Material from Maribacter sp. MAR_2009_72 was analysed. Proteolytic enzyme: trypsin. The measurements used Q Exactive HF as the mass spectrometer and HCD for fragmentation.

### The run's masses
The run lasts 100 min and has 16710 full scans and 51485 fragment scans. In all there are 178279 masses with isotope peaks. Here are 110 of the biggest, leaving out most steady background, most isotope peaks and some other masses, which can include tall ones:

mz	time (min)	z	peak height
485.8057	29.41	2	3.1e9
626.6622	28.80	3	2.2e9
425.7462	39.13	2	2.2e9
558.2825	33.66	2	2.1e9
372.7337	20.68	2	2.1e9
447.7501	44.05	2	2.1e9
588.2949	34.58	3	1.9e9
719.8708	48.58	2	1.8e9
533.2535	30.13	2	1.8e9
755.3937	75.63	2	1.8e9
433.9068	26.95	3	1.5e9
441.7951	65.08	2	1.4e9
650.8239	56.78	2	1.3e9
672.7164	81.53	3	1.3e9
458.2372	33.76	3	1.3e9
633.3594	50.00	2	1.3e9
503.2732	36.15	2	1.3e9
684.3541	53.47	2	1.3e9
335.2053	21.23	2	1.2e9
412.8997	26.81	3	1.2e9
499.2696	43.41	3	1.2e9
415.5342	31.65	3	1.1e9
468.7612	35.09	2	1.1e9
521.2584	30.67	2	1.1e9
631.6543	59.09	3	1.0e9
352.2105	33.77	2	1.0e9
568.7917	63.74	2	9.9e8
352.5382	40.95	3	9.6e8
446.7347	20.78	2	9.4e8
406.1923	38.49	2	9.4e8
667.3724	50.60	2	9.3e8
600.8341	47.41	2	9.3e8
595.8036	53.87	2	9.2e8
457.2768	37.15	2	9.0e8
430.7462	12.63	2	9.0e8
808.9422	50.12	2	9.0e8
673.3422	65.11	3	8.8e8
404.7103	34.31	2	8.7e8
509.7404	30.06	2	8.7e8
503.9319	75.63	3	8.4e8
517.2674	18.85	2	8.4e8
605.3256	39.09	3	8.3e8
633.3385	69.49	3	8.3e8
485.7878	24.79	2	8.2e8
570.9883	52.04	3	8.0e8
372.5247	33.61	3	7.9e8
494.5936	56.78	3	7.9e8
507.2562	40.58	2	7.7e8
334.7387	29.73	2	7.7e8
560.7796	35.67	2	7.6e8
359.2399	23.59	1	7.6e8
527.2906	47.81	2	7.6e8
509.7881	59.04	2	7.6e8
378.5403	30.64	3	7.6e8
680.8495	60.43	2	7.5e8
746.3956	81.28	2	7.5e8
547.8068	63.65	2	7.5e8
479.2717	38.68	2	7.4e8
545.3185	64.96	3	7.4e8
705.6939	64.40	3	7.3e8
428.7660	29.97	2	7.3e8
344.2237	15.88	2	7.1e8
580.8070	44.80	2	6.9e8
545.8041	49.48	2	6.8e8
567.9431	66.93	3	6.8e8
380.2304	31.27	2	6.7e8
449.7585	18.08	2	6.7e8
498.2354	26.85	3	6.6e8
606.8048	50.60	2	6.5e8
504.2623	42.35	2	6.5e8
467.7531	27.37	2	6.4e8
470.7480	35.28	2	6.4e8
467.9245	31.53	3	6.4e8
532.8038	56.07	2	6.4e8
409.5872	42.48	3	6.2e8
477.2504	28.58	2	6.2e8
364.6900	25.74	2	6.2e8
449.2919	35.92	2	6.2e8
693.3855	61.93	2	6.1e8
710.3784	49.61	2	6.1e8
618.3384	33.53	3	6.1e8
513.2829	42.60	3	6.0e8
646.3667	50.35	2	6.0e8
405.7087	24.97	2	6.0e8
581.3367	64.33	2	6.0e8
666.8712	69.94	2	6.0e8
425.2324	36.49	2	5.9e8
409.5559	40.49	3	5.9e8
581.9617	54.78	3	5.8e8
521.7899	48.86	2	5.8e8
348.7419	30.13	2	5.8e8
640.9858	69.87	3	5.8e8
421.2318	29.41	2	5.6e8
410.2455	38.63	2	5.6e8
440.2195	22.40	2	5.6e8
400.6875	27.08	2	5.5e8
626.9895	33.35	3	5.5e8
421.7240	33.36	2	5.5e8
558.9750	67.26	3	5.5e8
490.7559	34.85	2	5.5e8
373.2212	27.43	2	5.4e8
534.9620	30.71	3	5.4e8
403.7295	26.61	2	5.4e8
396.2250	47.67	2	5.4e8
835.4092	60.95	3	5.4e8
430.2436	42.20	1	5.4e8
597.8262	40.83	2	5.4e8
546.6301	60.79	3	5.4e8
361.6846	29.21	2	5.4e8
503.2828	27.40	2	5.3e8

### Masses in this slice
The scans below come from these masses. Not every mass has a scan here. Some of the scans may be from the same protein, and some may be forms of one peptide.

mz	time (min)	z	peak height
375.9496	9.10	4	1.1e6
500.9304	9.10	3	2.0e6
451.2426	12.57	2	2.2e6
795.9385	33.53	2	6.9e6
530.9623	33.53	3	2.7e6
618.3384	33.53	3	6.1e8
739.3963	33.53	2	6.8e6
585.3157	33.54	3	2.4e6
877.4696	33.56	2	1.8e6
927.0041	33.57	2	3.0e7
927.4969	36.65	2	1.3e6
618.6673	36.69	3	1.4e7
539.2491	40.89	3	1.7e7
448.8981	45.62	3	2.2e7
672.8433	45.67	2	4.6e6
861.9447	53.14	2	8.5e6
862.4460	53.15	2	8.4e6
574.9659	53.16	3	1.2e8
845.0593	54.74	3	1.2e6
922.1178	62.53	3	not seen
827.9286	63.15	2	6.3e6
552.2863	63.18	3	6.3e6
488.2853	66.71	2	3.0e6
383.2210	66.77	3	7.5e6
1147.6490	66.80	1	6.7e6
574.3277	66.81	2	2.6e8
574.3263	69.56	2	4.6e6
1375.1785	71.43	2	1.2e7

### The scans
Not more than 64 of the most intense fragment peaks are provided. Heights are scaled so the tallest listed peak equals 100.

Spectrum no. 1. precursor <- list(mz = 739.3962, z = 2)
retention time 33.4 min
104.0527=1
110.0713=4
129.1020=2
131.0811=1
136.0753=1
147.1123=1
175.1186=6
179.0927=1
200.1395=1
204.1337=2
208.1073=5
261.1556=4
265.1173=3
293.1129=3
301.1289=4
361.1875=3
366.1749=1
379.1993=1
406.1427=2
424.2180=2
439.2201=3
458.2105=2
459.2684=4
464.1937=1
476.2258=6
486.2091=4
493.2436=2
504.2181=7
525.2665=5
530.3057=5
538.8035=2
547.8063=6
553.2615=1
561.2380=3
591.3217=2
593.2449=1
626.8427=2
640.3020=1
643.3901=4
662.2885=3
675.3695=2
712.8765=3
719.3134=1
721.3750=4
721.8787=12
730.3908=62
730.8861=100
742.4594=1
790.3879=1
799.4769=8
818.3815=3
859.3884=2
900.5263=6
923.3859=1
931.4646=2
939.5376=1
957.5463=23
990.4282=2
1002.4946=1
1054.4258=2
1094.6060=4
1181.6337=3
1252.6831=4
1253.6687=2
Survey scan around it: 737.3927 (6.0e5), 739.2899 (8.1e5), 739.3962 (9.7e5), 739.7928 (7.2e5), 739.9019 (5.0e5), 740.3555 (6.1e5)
Explained peaks:
730.8861	p-NH3++
730.3908	p-H2O++
957.5463	y_11
799.4769	y_9
504.2181	b_5-NH3
175.1186	y_1
547.8063	y_12++
900.5263	y_10
530.3057	y_6
208.1073	b_2-H2O
643.3901	y_7
1252.6831	y_14
110.0713	immonium H
1094.6060	y_12
459.2684	y_5
818.3815	b_9-NH3
1181.6337	y_13
561.2380	b_6-NH3
662.2885	b_7-NH3
931.4646	b_10-NH3
675.3695	y_15++
538.8035	y_12-H2O++
626.8427	y_14++
591.3217	y_13++
719.3134	b_8-NH3
1002.4946	b_11-NH3
742.4594	y_8
939.5376	y_11-H2O
366.1749	b_4-H2O
Rank 1: QPASHGTGVIAGGAVR (high)
Source protein: Small ribosomal subunit protein uS5 (rpsE, A0A1H4NCK1, Maribacter dokdonensis)

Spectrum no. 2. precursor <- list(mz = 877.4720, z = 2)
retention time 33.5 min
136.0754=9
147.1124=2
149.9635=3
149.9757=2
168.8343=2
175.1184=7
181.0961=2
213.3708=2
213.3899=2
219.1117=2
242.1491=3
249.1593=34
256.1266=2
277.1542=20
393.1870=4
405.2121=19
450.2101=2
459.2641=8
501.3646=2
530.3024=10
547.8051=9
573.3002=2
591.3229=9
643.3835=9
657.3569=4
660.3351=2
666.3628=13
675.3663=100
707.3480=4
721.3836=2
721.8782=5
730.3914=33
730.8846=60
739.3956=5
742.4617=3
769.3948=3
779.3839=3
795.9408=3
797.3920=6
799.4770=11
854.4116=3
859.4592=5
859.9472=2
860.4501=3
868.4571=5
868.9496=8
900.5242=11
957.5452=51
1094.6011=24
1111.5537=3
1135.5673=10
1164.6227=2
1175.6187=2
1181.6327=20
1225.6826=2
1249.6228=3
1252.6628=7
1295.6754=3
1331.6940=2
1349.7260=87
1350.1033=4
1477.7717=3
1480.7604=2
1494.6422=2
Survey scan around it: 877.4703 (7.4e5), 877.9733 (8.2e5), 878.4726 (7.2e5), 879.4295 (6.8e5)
Against scan 1, the neutral mass is about 276.15 Da heavier. The two peak together, so the shorter may have broken off the longer in the ion source. The peaks in common include that scan's y_10, y_11, y_12, y_12++, y_13, y_13++, y_14 and y_15++.
Explained peaks:
675.3663	y_15++
1349.7260	y_15
730.8846	y_16-NH3++
957.5452	y_11
249.1593	a_2
730.3914	y_16-H2O++
1094.6011	y_12
1181.6327	y_13
277.1542	b_2
405.2121	b_3
666.3628	y_15-H2O++
799.4770	y_9
900.5242	y_10
530.3024	y_6
136.0754	immonium Y
591.3229	y_13++
643.3835	y_7
547.8051	y_12++
459.2641	y_5
868.9496	p-NH3++
1252.6628	y_14
175.1184	y_1
797.3920	b_7
868.4571	p-H2O++
739.3956	y_16++
393.1870	int(PASH)
795.9408	y_17++
854.4116	b_8
242.1491	int(IQ)
769.3948	a_7
1477.7717	y_16
1295.6754	b_13
742.4617	y_8
1111.5537	b_11
779.3839	b_7-H2O
573.3002	b_5
450.2101	int(PASHG)
1331.6940	y_15-H2O
660.3351	b_6
1480.7604	b_16
1164.6227	y_13-NH3
256.1266	int(PAS)
Rank 1: YIQPASHGTGVIAGGAVR (high)
Source protein: Small ribosomal subunit protein uS5 (rpsE, A0A1H4NCK1, Maribacter dokdonensis)

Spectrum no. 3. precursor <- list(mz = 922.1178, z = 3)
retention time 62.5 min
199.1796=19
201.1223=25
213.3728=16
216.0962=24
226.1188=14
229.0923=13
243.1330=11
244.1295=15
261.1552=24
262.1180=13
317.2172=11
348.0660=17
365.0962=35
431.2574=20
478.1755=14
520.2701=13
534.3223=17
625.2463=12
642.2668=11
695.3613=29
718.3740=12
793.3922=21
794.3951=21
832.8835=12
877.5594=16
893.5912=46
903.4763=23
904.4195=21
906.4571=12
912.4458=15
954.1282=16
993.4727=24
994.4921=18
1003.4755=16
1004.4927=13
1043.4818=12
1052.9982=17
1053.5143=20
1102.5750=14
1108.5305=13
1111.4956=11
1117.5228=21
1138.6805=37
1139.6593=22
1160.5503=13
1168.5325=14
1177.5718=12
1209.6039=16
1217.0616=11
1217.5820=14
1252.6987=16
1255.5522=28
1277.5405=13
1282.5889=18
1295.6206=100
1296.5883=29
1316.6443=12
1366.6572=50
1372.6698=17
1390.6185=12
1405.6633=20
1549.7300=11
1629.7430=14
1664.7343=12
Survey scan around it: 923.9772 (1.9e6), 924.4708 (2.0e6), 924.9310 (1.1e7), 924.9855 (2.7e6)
Explained peaks:
695.3613	y_6
201.1223	b_2
261.1552	y_2
1117.5228	y_19++
431.2574	y_4
1405.6633	y_12
994.4921	y_17-H2O++
1052.9982	y_18++
1003.4755	y_17++
244.1295	y_2-NH3
1102.5750	y_9
1629.7430	y_14
1108.5305	y_19-H2O++
642.2668	b_6-NH3
Rank 1: VTNNTEVVNYSHSTDFFLTYGINK with an M+1 precursor (very low); VTNN[Deamidated]TEVVNYSHSTDFFLTYGINK (very low); VTN[Deamidated]NTEVVNYSHSTDFFLTYGINK (very low)

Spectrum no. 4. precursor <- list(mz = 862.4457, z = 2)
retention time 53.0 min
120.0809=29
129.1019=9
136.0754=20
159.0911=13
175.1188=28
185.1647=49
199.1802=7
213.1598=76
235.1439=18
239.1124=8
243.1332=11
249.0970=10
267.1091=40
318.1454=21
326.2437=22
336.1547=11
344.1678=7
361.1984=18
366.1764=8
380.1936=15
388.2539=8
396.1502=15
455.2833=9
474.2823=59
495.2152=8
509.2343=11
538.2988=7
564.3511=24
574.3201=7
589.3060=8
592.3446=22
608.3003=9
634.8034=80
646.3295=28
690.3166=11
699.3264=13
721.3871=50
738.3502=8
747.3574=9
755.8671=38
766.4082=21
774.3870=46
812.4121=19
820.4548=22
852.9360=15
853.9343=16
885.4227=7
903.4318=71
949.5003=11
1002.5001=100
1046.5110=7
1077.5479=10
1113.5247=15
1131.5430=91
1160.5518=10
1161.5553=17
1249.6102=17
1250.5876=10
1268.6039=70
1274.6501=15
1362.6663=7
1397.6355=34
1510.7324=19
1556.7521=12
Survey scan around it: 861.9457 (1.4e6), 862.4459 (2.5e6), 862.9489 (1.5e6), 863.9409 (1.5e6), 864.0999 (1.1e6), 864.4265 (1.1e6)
Explained peaks:
1002.5001	y_8
1131.5430	y_9
634.8034	y_10++
213.1598	b_2
903.4318	y_7
1268.6039	y_10
474.2823	y_3
721.3871	b_6
185.1647	a_2
774.3870	y_6
267.1091	int(EH)
755.8671	y_12++
1397.6355	y_11
646.3295	y_5
175.1188	y_1
564.3511	a_5
326.2437	b_3
592.3446	b_5
820.4548	b_7
1510.7324	y_12
812.4121	y_13++
361.1984	y_2
1249.6102	b_11
852.9360	p-H2O++
396.1502	int(EHE)
380.1936	int(LEH)
1113.5247	y_9-H2O
699.3264	y_11++
159.0911	immonium W
243.1332	int(LE)
949.5003	b_8
509.2343	int(LEHE)
690.3166	y_11-H2O++
249.0970	int(EH-H2O)
1077.5479	b_9
1250.5876	y_10-H2O
455.2833	b_4
747.3574	y_12-NH3++
589.3060	y_4
239.1124	int(EH-CO)
366.1764	int(HEV)
885.4227	y_7-H2O
344.1678	y_2-NH3
Rank 1: VLLEHEVEQGDIWR with an M+1 precursor (high)

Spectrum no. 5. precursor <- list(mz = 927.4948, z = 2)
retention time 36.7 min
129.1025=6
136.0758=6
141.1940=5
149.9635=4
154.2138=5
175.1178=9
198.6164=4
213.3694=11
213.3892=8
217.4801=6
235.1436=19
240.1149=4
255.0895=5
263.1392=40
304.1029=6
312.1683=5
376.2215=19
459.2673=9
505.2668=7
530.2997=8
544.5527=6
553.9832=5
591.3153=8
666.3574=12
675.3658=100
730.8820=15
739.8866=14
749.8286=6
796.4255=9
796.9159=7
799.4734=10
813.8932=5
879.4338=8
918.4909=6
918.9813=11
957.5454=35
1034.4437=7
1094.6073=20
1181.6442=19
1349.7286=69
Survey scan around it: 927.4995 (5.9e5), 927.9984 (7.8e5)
Against scan 2, this peptide measures about 100.05 Da heavier. The peaks in common include scan 2's y_6, y_9, y_11, y_12, y_13, y_13++, y_15 and y_15++. Shifted by that mass: scan 2's b_3 to 505.2668 (b_4 here).
Explained peaks:
675.3658	y_15++
1349.7286	y_15
263.1392	b_2
957.5454	y_11
1094.6073	y_12
376.2215	b_3
235.1436	a_2
1181.6442	y_13
730.8820	y_16-H2O++
739.8866	y_16++
666.3574	y_15-H2O++
918.9813	p-NH3++
799.4734	y_9
796.4255	y_17++
459.2673	y_5
175.1178	y_1
879.4338	b_8-H2O
591.3153	y_13++
530.2997	y_6
505.2668	b_4
918.4909	p-H2O++
136.0758	immonium Y
Rank 1: VYIQ[Deamidated]PASHGTGVIAGGAVR (high)
Source protein: Small ribosomal subunit protein uS5 (rpsE, A0A1H4NCK1, Maribacter dokdonensis)

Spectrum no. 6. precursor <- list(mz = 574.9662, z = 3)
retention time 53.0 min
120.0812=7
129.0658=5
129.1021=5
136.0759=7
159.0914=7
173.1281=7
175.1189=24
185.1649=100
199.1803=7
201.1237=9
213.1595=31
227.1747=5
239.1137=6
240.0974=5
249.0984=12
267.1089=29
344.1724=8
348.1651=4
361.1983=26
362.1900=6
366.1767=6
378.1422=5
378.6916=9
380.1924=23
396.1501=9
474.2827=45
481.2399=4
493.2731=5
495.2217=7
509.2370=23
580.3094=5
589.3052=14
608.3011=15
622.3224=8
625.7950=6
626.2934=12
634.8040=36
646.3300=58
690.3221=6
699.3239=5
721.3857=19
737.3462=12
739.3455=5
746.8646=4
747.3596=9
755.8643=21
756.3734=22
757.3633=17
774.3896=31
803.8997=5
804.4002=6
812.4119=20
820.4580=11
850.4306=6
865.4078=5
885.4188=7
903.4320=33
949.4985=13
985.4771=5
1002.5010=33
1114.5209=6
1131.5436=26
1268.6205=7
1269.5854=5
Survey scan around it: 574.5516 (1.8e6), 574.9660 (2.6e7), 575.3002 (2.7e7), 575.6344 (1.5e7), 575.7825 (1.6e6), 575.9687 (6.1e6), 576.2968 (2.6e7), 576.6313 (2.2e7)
Explained peaks:
185.1649	a_2
646.3300	y_5
474.2827	y_3
634.8040	y_10++
903.4320	y_7
1002.5010	y_8
774.3896	y_6
213.1595	b_2
267.1089	int(EH)
361.1983	y_2
1131.5436	y_9
175.1189	y_1
509.2370	int(LEHE)
380.1924	int(LEH)
756.3734	y_6-H2O
755.8643	y_12++
812.4119	y_13++
721.3857	b_6
757.3633	y_6-NH3
589.3052	y_4
949.4985	b_8
249.0984	int(EH-H2O)
626.2934	y_10-NH3++
820.4580	b_7
747.3596	y_12-NH3++
396.1501	int(EHE)
378.6916	y_6-H2O++
344.1724	y_2-NH3
885.4188	y_7-H2O
199.1803	int(LL-CO)
159.0914	immonium W
495.2217	int(EHEV)
1114.5209	y_9-NH3
690.3221	y_11-H2O++
366.1767	int(HEV)
804.4002	y_13-NH3++ iso1
239.1137	int(EH-CO)
625.7950	y_10-H2O++
493.2731	int(LLEH)
227.1747	int(LL)
985.4771	y_8-NH3
803.8997	y_13-NH3++
378.1422	int(EHE-H2O)
699.3239	y_11++
746.8646	y_12-H2O++
348.1651	int(HEV-H2O)
Rank 1: VLLEHEVEQGDIWR (high)

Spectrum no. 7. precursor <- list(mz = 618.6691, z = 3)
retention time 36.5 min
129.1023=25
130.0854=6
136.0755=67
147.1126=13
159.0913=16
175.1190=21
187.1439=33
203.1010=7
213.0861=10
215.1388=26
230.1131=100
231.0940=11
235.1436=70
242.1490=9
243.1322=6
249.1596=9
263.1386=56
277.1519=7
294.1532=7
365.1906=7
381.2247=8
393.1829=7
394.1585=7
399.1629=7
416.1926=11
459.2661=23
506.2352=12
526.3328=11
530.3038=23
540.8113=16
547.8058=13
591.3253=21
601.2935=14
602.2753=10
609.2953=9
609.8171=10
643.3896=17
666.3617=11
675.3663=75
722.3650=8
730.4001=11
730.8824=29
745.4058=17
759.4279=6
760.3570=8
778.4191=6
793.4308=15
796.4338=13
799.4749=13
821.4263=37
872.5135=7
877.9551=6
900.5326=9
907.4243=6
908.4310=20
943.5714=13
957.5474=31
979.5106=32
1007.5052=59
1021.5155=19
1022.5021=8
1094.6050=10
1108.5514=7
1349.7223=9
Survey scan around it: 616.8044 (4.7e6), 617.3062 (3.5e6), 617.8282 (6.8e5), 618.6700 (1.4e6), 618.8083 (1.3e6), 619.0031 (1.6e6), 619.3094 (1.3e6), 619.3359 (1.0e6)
Same neutral mass as scan 5, at another charge and at about the same time. Recurring here: scan 5's y_6, y_9, y_11, y_12, y_13++, y_15, y_15++ and y_17++.
Explained peaks:
675.3663	y_15++
235.1436	a_2
136.0755	immonium Y
263.1386	b_2
957.5474	y_11
730.8824	y_16-H2O++
215.1388	int(IQ[Deamidated]-CO)
530.3038	y_6
459.2661	y_5
591.3253	y_13++
175.1190	y_1
643.3896	y_7
547.8058	y_12++
799.4749	y_9
796.4338	y_17++
666.3617	y_15-H2O++
1094.6050	y_12
249.1596	int(YI-CO)
900.5326	y_10
242.1490	int(IAG)
1349.7223	y_15
277.1519	int(YI)
877.9551	y_18++
243.1322	int(IQ[Deamidated])
Rank 1: VYIQ[Deamidated]PASHGTGVIAGGAVR (fairly high)
Source protein: Small ribosomal subunit protein uS5 (rpsE, A0A1H4NCK1, Maribacter dokdonensis)

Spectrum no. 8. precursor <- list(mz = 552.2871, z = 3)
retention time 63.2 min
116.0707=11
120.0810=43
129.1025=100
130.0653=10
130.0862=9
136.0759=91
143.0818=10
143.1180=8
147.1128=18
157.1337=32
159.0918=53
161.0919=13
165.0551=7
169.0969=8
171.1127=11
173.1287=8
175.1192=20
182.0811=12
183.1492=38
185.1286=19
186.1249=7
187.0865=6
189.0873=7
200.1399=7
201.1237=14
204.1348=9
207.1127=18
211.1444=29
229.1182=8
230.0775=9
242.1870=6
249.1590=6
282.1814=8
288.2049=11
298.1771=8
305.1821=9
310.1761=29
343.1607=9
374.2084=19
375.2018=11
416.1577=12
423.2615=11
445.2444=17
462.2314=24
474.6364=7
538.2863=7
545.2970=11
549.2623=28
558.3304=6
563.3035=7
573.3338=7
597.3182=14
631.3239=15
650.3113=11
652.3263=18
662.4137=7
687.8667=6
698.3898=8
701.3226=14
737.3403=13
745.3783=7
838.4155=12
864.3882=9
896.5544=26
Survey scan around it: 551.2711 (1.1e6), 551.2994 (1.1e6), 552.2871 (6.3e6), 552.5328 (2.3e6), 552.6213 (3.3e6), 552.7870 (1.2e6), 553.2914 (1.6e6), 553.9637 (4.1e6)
Explained peaks:
136.0759	immonium Y
159.0918	immonium W
157.1337	a_2
310.1761	y_2
549.2623	y_9++
374.2084	int(PLY)
185.1286	b_2
652.3263	y_5
445.2444	int(APLY)
838.4155	y_6
182.0811	y_1
416.1577	int(WND)
423.2615	y_3
343.1607	int(NDI)
282.1814	b_3
698.3898	b_7-H2O
538.2863	y_4
558.3304	b_5
Rank 1: IAPLYASTWNDIKY (high)
Apparently also in the isolation window: STPHLKDIMVAIYSTSSAER (4+, m/z 552.29): y_1 175.1192, b_2 189.0873, y_3 375.2018, y_4 462.2314, y_6 650.3113, y_7 737.3403

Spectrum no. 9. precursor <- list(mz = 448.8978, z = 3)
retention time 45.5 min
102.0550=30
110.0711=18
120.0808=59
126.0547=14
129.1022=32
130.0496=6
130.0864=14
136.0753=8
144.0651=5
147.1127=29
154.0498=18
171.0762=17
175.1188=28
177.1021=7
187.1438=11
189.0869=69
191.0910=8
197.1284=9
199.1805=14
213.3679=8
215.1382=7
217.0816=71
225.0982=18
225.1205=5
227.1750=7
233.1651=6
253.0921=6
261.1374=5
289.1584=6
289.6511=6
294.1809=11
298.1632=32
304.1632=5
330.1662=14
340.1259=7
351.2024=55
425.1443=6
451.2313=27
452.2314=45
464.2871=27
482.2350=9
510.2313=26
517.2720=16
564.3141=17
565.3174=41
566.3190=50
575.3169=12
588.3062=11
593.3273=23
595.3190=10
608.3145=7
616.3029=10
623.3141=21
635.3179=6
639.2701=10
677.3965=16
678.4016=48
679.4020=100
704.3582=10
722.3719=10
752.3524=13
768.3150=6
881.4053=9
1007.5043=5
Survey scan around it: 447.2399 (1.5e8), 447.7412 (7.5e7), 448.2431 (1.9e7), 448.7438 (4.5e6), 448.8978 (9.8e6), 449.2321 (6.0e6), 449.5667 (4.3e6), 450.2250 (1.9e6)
Explained peaks:
120.0808	immonium F
351.2024	y_3
129.1022	y_1-H2O
102.0550	immonium E
147.1127	y_1
464.2871	y_4
510.2313	b_5
593.3273	y_5
623.3141	b_6
110.0711	immonium H
130.0864	y_1-NH3
752.3524	b_7
575.3169	y_5-H2O
294.1809	y_2
704.3582	y_6-H2O
616.3029	y_11++
722.3719	y_6
595.3190	a_6
482.2350	a_5
881.4053	b_8
340.1259	int(SHD)
1007.5043	y_9
Rank 1: ISHDGLEEIGFK (high)

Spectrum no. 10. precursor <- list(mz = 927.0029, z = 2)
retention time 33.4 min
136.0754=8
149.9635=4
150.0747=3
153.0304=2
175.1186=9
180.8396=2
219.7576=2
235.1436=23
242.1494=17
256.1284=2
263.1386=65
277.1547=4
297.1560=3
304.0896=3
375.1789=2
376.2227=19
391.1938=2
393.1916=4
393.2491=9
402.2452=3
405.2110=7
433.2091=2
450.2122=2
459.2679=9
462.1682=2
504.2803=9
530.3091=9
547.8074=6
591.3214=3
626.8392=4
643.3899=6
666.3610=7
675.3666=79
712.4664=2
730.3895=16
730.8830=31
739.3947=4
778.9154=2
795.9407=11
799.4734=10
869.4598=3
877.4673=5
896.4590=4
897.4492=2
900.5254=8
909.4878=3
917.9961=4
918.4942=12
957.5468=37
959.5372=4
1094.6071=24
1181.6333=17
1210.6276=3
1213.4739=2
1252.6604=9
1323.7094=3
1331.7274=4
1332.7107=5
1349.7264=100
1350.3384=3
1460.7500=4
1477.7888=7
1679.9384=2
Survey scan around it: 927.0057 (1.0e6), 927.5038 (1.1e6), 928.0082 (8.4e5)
Against scan 5, the neutral mass is about 0.98 Da lighter. Recurring here: that scan's y_6, y_9, y_11, y_12, y_13, y_13++, y_15 and y_15++. Shifted by that mass, divided by the ion's charge: scan 5's b_4 to 504.2803, y_16++ to 739.3947, y_17++ to 795.9407.
Explained peaks:
1349.7264	y_15
675.3666	y_15++
263.1386	b_2
957.5468	y_11
730.8830	y_16-NH3++
1094.6071	y_12
235.1436	a_2
376.2227	b_3
242.1494	int(IQ)
1181.6333	y_13
730.3895	y_16-H2O++
918.4942	p-NH3++
795.9407	y_17++
799.4734	y_9
459.2679	y_5
175.1186	y_1
530.3091	y_6
1252.6604	y_14
504.2803	b_4
136.0754	immonium Y
900.5254	y_10
666.3610	y_15-H2O++
405.2110	int(YIQ)
1477.7888	y_16
643.3899	y_7
547.8074	y_12++
1332.7107	y_15-NH3
877.4673	y_18++
1460.7500	y_16-NH3
917.9961	p-H2O++
277.1547	int(YI)
896.4590	b_8
626.8392	y_14++
1331.7274	y_15-H2O
739.3947	y_16++
591.3214	y_13++
1323.7094	b_13
402.2452	y_4
1210.6276	b_12
297.1560	int(QPA)
450.2122	int(PASHG)
256.1284	int(PAS)
Rank 1: VYIQPASHGTGVIAGGAVR (high)
Source protein: Small ribosomal subunit protein uS5 (rpsE, A0A1H4NCK1, Maribacter dokdonensis)

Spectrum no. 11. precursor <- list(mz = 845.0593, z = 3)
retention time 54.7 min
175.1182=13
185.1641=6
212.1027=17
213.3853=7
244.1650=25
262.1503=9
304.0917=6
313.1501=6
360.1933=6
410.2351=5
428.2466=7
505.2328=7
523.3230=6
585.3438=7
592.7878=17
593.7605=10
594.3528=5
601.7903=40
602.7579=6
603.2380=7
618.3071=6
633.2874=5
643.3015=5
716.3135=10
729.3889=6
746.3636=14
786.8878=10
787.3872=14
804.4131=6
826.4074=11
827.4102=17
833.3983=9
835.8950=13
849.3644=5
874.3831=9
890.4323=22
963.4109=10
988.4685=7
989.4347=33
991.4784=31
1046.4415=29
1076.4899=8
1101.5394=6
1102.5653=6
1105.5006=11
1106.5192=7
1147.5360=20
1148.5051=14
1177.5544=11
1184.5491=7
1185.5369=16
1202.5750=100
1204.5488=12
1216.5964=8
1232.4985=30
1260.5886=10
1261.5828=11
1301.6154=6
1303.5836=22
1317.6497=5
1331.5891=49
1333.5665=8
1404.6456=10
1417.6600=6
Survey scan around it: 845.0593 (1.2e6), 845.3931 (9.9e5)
Explained peaks:
1202.5750	y_12
1331.5891	b_12
601.7903	y_12++
989.4347	b_9
991.4784	y_10
1232.4985	b_11
1046.4415	b_10
890.4323	y_9
1303.5836	a_12
212.1027	int(PN)
592.7878	y_12-H2O++
1185.5369	y_12-NH3
175.1182	y_1
716.3135	b_6
874.3831	b_8
262.1503	y_2
833.3983	y_8
505.2328	y_4
603.2380	b_5
1184.5491	y_12-H2O
313.1501	int(PNT)
Rank 1: DDRTDLGTN[Deamidated]GWVPNTGSGAINESR (fairly high)

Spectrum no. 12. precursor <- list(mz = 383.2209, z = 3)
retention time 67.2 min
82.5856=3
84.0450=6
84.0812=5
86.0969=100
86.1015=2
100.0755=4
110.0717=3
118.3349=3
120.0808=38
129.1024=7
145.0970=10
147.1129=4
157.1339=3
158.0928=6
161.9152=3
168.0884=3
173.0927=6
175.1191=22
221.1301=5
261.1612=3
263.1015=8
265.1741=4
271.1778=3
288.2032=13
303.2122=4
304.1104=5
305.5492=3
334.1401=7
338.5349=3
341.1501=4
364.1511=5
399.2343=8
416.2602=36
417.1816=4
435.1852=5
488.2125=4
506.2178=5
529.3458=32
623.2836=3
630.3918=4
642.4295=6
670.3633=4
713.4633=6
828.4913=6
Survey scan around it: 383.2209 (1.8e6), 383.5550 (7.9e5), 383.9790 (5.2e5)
Explained peaks:
86.0969	immonium L/I
120.0808	immonium F
416.2602	y_3
529.3458	y_4
175.1191	y_1
288.2032	y_2
145.0970	a_2
263.1015	int(FD)
399.2343	y_3-NH3
334.1401	int(FDA)
713.4633	y_6
158.0928	y_1-NH3
173.0927	b_2
642.4295	y_5
828.4913	y_7
84.0450	immonium Q-NH3
435.1852	b_4
506.2178	b_5
364.1511	int(TFD)
488.2125	b_5-H2O
265.1741	y_4++
417.1816	b_4-H2O
271.1778	y_2-NH3
Rank 1: ATFDALLQLR (high)
Source protein: Small ribosomal subunit protein uS5 (rpsE, A0A1H4NCK1, Maribacter dokdonensis)

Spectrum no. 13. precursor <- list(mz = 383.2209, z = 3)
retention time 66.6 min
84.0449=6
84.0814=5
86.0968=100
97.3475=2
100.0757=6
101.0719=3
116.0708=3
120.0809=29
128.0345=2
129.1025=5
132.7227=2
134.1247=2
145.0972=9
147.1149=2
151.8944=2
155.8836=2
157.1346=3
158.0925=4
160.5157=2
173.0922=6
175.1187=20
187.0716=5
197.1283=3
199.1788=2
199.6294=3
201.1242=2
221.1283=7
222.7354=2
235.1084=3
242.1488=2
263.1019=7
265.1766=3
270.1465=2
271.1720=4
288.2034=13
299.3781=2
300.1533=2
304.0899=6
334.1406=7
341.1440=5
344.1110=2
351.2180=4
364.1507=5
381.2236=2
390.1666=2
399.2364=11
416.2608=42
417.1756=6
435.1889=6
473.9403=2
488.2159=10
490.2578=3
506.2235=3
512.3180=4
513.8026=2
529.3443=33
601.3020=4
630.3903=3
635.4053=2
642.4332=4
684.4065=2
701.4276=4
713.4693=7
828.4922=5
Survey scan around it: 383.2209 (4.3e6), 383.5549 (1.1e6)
The same precursor as scan 12. Shared peaks include that scan's y_1, y_2, y_3, y_4, y_4++, y_5, y_6 and y_7.
Explained peaks:
86.0968	immonium L/I
416.2608	y_3
529.3443	y_4
120.0809	immonium F
175.1187	y_1
288.2034	y_2
399.2364	y_3-NH3
488.2159	b_5-H2O
145.0972	a_2
713.4693	y_6
334.1406	int(FDA)
263.1019	int(FD)
84.0449	immonium Q-NH3
173.0922	b_2
435.1889	b_4
417.1756	b_4-H2O
364.1507	int(TFD)
828.4922	y_7
187.0716	int(DA)
158.0925	y_1-NH3
271.1720	y_2-NH3
601.3020	b_6-H2O
642.4332	y_5
512.3180	y_4-NH3
265.1766	y_4++
506.2235	b_5
235.1084	int(FD-CO)
101.0719	immonium Q
242.1488	int(LQ)
300.1533	int(DAL)
Rank 1: ATFDALLQLR (high)
Source protein: Small ribosomal subunit protein uS5 (rpsE, A0A1H4NCK1, Maribacter dokdonensis)

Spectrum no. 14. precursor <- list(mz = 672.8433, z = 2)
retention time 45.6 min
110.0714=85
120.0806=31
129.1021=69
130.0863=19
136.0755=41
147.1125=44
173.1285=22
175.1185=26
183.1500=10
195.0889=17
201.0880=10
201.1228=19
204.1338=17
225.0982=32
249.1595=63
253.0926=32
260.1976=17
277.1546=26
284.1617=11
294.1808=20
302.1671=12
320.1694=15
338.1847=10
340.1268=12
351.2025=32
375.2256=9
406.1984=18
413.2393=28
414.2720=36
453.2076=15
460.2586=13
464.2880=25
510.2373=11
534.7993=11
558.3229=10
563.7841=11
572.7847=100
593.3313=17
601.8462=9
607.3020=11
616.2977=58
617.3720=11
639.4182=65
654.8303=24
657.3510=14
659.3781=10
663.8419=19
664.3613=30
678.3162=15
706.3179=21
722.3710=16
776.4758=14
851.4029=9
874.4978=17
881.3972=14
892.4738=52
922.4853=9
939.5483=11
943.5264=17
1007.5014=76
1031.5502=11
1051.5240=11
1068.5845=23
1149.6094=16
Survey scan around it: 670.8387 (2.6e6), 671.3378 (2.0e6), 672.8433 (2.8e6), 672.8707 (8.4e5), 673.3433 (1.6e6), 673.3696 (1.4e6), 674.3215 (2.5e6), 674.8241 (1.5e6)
The same neutral mass as scan 9, at another charge and at about the same time. The peaks in common include scan 9's y_1, y_2, y_3, y_4, y_5, y_6, y_9 and y_11++.
Explained peaks:
572.7847	y_10++
110.0714	immonium H
1007.5014	y_9
129.1021	y_1-H2O
616.2977	y_11++
892.4738	y_8
147.1125	y_1
225.0982	int(SH)
351.2025	y_3
253.0926	int(HD)
120.0806	immonium F
277.1546	y_2-NH3
464.2880	y_4
173.1285	a_2
294.1808	y_2
663.8419	p-H2O++
130.0863	y_1-NH3
201.1228	b_2
593.3313	y_5
722.3710	y_6
320.1694	b_3-H2O
453.2076	b_4
881.3972	b_8
340.1268	int(SHD)
563.7841	y_10-H2O++
510.2373	b_5
607.3020	y_11-H2O++
338.1847	b_3
Rank 1: ISHDGLEEIGFK (high)

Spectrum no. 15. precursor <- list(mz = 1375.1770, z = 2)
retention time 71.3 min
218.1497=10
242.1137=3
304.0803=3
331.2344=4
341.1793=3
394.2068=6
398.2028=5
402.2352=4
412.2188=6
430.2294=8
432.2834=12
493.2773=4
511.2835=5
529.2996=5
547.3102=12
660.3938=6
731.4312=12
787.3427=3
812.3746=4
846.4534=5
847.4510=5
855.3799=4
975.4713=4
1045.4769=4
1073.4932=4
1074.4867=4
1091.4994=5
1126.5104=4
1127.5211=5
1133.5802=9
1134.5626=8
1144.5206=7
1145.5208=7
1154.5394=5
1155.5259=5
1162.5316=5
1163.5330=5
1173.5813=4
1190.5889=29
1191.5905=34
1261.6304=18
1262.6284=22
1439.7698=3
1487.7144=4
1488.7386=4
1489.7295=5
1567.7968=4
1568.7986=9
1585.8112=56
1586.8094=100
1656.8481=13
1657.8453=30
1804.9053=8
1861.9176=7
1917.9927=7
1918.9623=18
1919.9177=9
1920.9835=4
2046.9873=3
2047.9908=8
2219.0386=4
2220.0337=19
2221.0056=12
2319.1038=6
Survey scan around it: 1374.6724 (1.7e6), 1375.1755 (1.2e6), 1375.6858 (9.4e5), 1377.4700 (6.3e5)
Explained peaks: nothing assigned
Rank 1: not identified
A peptide near this m/z would explain some peaks: GLSTAVGDEGGFAPNLAGGTEDALDTIAK (2+, m/z 1374.18): y_2 218.1497, y_3 331.2344, b_5 430.2294, y_4 432.2834, b_6 529.2996, y_5 547.3102, y_6 660.3938, y_7 731.4312, y_8 846.4534, b_12 1091.4994, b_13 1162.5316, y_12 1190.5889, y_13 1261.6304, y_16 1585.8112, y_17 1656.8481, y_21 2046.9873, y_23 2219.0386

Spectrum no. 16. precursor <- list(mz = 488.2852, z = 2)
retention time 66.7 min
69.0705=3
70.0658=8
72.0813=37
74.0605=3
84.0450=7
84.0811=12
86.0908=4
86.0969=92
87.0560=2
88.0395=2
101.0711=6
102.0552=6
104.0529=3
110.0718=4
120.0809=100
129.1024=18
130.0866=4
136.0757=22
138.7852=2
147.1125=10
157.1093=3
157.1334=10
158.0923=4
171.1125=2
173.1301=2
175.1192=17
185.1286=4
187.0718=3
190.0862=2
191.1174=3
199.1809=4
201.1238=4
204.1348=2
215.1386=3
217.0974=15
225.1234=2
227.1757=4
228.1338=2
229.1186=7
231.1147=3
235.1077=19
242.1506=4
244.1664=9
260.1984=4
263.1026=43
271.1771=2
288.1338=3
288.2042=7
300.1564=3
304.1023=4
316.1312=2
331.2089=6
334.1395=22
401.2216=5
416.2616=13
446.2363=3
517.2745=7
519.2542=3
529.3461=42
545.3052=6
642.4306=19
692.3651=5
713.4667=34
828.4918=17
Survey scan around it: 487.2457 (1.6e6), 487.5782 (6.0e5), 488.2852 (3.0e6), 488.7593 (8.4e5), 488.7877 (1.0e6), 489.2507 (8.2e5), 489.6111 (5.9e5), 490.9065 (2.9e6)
Compared with scan 12, the neutral mass is about 172.09 Da lighter. The peaks in common include scan 12's y_1, y_2, y_3, y_4, y_5, y_6 and y_7. Shifted by that mass: scan 12's b_4 to 263.1026 (b_2 here), b_5 to 334.1395 (b_3 here).
Explained peaks:
120.0809	immonium F
86.0969	immonium L/I
263.1026	b_2
529.3461	y_4
713.4667	y_6
334.1395	b_3
235.1077	a_2
642.4306	y_5
828.4918	y_7
175.1192	y_1
416.2616	y_3
157.1334	int(AL-CO)
84.0450	immonium Q-NH3
288.2042	y_2
101.0711	immonium Q
227.1757	int(LL)
185.1286	int(AL)
199.1809	int(LL-CO)
242.1506	int(LQ)
158.0923	y_1-NH3
300.1564	int(DAL)
157.1093	y_1-H2O
187.0718	int(DA)
88.0395	immonium D
271.1771	y_2-NH3
316.1312	b_3-H2O
Rank 1: FDALLQLR (high)
Source protein: Small ribosomal subunit protein uS5 (rpsE, A0A1H4NCK1, Maribacter dokdonensis)

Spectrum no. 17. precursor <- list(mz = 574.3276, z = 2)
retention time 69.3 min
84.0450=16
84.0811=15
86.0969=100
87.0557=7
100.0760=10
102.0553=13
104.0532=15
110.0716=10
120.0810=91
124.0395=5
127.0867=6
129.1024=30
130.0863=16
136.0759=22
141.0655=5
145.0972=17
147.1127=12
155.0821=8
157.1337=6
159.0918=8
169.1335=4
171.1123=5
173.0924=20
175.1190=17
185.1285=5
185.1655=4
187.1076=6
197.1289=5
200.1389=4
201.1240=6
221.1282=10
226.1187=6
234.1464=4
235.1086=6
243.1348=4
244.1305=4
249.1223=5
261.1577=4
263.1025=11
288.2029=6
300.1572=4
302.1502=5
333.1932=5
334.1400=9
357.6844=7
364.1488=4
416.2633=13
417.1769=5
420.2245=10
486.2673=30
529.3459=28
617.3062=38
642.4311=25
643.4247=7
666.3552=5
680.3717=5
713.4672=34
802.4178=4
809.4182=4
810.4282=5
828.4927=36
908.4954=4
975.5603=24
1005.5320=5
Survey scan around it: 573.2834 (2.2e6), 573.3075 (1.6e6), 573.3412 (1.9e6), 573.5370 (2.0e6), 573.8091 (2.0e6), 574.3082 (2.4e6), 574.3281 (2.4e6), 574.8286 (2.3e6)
Same neutral mass as scan 12, at another charge, but 2 min later. The peaks in common include scan 12's b_2, y_1, y_2, y_3, y_4, y_5, y_6 and y_7.
Explained peaks:
86.0969	immonium L/I
120.0810	immonium F
828.4927	y_7
713.4672	y_6
529.3459	y_4
642.4311	y_5
975.5603	y_8
173.0924	b_2
175.1190	y_1
145.0972	a_2
84.0450	immonium Q-NH3
416.2633	y_3
263.1025	int(FD)
221.1282	int(TF-CO)
334.1400	int(FDA)
155.0821	b_2-H2O
288.2029	y_2
235.1086	int(FD-CO)
157.1337	int(AL-CO)
302.1502	b_3-H2O
249.1223	int(TF)
185.1285	int(AL)
417.1769	b_4-H2O
364.1488	int(TFD)
300.1572	int(DAL)
Rank 1: ATFDALLQLR (high)
Source protein: Small ribosomal subunit protein uS5 (rpsE, A0A1H4NCK1, Maribacter dokdonensis)

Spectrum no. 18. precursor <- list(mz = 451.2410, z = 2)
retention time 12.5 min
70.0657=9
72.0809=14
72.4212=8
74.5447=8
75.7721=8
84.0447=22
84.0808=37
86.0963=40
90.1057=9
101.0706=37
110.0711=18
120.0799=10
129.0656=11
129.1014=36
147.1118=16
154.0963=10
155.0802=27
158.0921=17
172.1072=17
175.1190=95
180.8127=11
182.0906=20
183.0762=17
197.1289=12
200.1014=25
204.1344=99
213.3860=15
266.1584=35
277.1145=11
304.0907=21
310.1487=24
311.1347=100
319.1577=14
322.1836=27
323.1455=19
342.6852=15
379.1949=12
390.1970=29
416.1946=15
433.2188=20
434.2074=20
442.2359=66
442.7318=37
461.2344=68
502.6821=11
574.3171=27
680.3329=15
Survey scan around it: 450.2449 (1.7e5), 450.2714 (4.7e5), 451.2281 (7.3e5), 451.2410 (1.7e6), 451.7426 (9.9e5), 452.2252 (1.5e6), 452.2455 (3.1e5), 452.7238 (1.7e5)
Explained peaks:
311.1347	b_3-NH3
204.1344	y_2
461.2344	y_5
442.2359	p-H2O++
86.0963	immonium L/I
442.7318	p-NH3++
84.0808	immonium K-NH3
101.0706	a_1
129.1014	y_1-H2O
390.1970	y_4
574.3171	y_6
200.1014	b_2
310.1487	b_3-H2O
84.0447	immonium Q-NH3
182.0906	b_2-H2O
183.0762	b_2-NH3
172.1072	a_2
147.1118	y_1
680.3329	b_7-H2O
342.6852	y_7-H2O++
319.1577	y_3
Rank 1: QAQLAADGK (high)

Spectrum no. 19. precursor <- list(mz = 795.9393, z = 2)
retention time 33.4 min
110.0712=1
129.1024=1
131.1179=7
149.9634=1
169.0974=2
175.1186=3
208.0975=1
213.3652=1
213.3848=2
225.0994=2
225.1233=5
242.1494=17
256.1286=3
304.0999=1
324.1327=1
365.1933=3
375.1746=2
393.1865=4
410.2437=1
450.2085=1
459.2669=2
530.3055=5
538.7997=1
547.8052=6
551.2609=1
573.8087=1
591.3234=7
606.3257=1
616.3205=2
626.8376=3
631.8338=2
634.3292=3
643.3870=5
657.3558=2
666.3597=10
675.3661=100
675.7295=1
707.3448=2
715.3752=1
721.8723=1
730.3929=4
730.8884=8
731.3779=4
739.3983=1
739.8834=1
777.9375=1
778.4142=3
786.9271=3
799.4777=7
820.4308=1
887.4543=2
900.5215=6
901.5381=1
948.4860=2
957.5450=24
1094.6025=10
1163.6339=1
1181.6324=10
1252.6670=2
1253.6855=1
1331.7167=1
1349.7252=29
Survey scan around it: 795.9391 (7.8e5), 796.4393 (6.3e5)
Against scan 1, the neutral mass is about 113.09 Da heavier. The two peak together, so the shorter may have broken off the longer in the ion source. Shared peaks include that scan's y_11, y_12, y_12++, y_13, y_13++, y_14, y_14++ and y_15++.
Explained peaks:
675.3661	y_15++
1349.7252	y_15
957.5450	y_11
242.1494	b_2
1094.6025	y_12
1181.6324	y_13
666.3597	y_15-H2O++
730.8884	y_16-NH3++
799.4777	y_9
591.3234	y_13++
547.8052	y_12++
900.5215	y_10
643.3870	y_7
225.1233	b_2-NH3
530.3055	y_6
393.1865	int(PASH)
730.3929	y_16-H2O++
256.1286	int(PAS)
175.1186	y_1
626.8376	y_14++
786.9271	p-H2O++
634.3292	b_6
459.2669	y_5
1252.6670	y_14
948.4860	b_10
169.0974	int(PA)
616.3205	b_6-H2O
225.0994	int(SH)
110.0712	immonium H
538.7997	y_12-H2O++
1331.7167	y_15-H2O
410.2437	b_4
1163.6339	y_13-H2O
450.2085	int(PASHG)
739.3983	y_16++
Rank 1: IQPASHGTGVIAGGAVR (high)
Source protein: Small ribosomal subunit protein uS5 (rpsE, A0A1H4NCK1, Maribacter dokdonensis)

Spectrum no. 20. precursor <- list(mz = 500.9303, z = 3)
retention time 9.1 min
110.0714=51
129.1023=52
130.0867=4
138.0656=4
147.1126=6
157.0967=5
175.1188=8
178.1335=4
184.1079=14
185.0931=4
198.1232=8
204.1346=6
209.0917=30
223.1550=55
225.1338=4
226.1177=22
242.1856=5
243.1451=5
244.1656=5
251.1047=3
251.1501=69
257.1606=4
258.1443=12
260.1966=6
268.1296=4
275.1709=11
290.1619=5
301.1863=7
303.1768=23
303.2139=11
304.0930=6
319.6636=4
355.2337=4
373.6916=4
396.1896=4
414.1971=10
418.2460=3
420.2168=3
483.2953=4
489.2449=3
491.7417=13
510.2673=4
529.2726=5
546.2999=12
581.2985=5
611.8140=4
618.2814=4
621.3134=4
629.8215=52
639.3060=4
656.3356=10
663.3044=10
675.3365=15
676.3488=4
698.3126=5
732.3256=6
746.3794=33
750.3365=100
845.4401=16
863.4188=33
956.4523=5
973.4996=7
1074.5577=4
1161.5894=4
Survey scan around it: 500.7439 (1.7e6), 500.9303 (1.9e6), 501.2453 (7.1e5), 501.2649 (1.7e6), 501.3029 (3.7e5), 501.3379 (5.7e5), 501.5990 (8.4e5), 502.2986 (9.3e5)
Explained peaks:
629.8215	y_11++
129.1023	y_1-H2O
746.3794	y_6
226.1177	b_2-NH3
845.4401	y_7
675.3365	y_5
546.2999	y_4
303.2139	y_2
656.3356	b_6
414.1971	int(PSTQ)
973.4996	y_8
147.1126	y_1
581.2985	y_10++
243.1451	b_2
529.2726	y_4-NH3
621.3134	y_11-NH3++
1161.5894	y_10
510.2673	b_5-H2O
1074.5577	y_9
373.6916	y_6++
130.0867	y_1-NH3
319.6636	b_6-H2O++
225.1338	b_2-H2O
639.3060	b_6-NH3
420.2168	y_11+++
418.2460	y_3
Rank 1: NKPSTQVAEQDRK (high)

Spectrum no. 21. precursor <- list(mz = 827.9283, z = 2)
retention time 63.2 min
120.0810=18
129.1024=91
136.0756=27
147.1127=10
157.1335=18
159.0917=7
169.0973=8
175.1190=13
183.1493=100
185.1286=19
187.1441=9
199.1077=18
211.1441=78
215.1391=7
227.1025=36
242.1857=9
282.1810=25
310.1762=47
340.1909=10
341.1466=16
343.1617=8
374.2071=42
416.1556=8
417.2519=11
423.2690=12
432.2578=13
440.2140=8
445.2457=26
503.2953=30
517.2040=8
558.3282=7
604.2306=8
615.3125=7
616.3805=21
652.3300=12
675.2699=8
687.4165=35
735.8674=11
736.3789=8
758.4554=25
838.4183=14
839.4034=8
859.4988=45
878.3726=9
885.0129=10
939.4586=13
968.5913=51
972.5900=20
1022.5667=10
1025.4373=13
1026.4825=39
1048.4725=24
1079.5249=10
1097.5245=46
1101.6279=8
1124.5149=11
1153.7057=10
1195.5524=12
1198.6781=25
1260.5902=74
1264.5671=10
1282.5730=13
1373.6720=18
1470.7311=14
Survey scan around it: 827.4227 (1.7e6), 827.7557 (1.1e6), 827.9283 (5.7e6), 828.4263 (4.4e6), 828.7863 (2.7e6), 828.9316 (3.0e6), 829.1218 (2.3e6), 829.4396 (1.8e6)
The same neutral mass as scan 8, in a different charge state and at about the same time. Recurring here: that scan's b_2, b_3, b_5, y_2 and y_5.
Explained peaks:
1260.5902	y_10
310.1762	y_2
1097.5245	y_9
374.2071	int(PLY)
1026.4825	y_8
136.0756	immonium Y
445.2457	int(APLY)
282.1810	b_3
185.1286	b_2
157.1335	a_2
1373.6720	y_11
1470.7311	y_12
939.4586	y_7
652.3300	y_5
735.8674	y_12++
1079.5249	y_9-H2O
343.1617	int(NDI)
416.1556	int(WND)
517.2040	int(TWND)
558.3282	b_5
159.0917	immonium W
Rank 1: IAPLYASTWNDIKY (high)
Apparently also in the isolation window: ADGNPNTHAFVASPEITAAIAISGR (3+, m/z 827.42): y_1 175.1190, y_4 432.2578, y_5 503.2953, y_6 616.3805, y_7 687.4165, y_8 758.4554, y_9 859.4988, b_9 878.3726, y_10 972.5900, b_10 1025.4373, y_11 1101.6279, b_11 1124.5149, b_12 1195.5524, y_12 1198.6781, b_13 1282.5730

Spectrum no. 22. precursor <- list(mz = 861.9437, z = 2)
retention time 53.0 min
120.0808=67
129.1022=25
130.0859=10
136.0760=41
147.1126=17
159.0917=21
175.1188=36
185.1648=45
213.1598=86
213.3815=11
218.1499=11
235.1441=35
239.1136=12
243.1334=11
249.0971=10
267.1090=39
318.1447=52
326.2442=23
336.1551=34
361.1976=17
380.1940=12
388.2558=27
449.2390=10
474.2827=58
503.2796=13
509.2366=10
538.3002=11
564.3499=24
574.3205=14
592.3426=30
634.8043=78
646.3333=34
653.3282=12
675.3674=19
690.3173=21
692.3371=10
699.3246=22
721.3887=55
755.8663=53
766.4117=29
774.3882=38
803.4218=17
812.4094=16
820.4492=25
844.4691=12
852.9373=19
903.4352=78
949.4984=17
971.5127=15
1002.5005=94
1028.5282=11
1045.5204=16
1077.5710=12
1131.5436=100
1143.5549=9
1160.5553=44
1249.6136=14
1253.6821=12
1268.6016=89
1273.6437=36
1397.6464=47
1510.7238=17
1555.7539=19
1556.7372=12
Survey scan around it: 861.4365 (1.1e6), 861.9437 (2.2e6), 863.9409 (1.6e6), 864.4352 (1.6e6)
The same neutral mass as scan 6, in a different charge state and at about the same time. The peaks in common include that scan's y_6, y_7, y_8, y_9, y_10++, y_11++, y_12++ and y_13++.
Explained peaks:
1131.5436	y_9
1002.5005	y_8
1268.6016	y_10
213.1598	b_2
634.8043	y_10++
903.4352	y_7
474.2827	y_3
721.3887	b_6
755.8663	y_12++
1397.6464	y_11
185.1648	a_2
267.1090	int(EH)
774.3882	y_6
175.1188	y_1
646.3333	y_5
592.3426	b_5
820.4492	b_7
564.3499	a_5
326.2442	b_3
699.3246	y_11++
159.0917	immonium W
690.3173	y_11-H2O++
852.9373	p-H2O++
361.1976	y_2
1510.7238	y_12
949.4984	b_8
812.4094	y_13++
1249.6136	b_11
380.1940	int(LEH)
239.1136	int(EH-CO)
243.1334	int(LE)
509.2366	int(LEHE)
249.0971	int(EH-H2O)
Rank 1: VLLEHEVEQGDIWR (high)

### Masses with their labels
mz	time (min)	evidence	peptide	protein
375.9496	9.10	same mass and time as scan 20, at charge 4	NKPSTQVAEQDRK	-
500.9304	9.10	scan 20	NKPSTQVAEQDRK	-
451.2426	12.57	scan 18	QAQLAADGK	-
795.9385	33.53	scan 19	IQPASHGTGVIAGGAVR	rpsE
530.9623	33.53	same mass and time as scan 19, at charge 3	IQPASHGTGVIAGGAVR	rpsE
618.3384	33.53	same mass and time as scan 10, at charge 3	VYIQPASHGTGVIAGGAVR	rpsE
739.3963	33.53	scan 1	QPASHGTGVIAGGAVR	rpsE
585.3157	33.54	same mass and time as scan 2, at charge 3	YIQPASHGTGVIAGGAVR	rpsE
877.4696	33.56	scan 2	YIQPASHGTGVIAGGAVR	rpsE
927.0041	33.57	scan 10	VYIQPASHGTGVIAGGAVR	rpsE
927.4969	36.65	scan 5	VYIQ[Deamidated]PASHGTGVIAGGAVR	rpsE
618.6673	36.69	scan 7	VYIQ[Deamidated]PASHGTGVIAGGAVR	rpsE
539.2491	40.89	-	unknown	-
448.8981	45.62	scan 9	ISHDGLEEIGFK	-
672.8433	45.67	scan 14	ISHDGLEEIGFK	-
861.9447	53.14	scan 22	VLLEHEVEQGDIWR	-
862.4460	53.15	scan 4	VLLEHEVEQGDIWR with an M+1 precursor	-
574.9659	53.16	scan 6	VLLEHEVEQGDIWR	-
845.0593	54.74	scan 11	DDRTDLGTN[Deamidated]GWVPNTGSGAINESR	-
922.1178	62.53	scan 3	VTNNTEVVNYSHSTDFFLTYGINK with an M+1 precursor (uncertain)	-
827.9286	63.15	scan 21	IAPLYASTWNDIKY	-
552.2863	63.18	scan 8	IAPLYASTWNDIKY	-
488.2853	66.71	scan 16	FDALLQLR	rpsE
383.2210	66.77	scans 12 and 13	ATFDALLQLR	rpsE
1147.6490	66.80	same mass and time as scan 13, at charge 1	ATFDALLQLR	rpsE
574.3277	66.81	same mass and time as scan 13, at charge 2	ATFDALLQLR	rpsE
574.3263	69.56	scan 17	ATFDALLQLR	rpsE
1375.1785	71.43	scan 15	unknown	-

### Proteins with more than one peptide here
- Scans 1, 2, 5, 7, 10, 12, 13, 16, 17 and 19: 6 peptides of Small ribosomal subunit protein uS5 (rpsE, A0A1H4NCK1, Maribacter dokdonensis). These scans cover residues 101-119 and 146-155 of its 174 residues.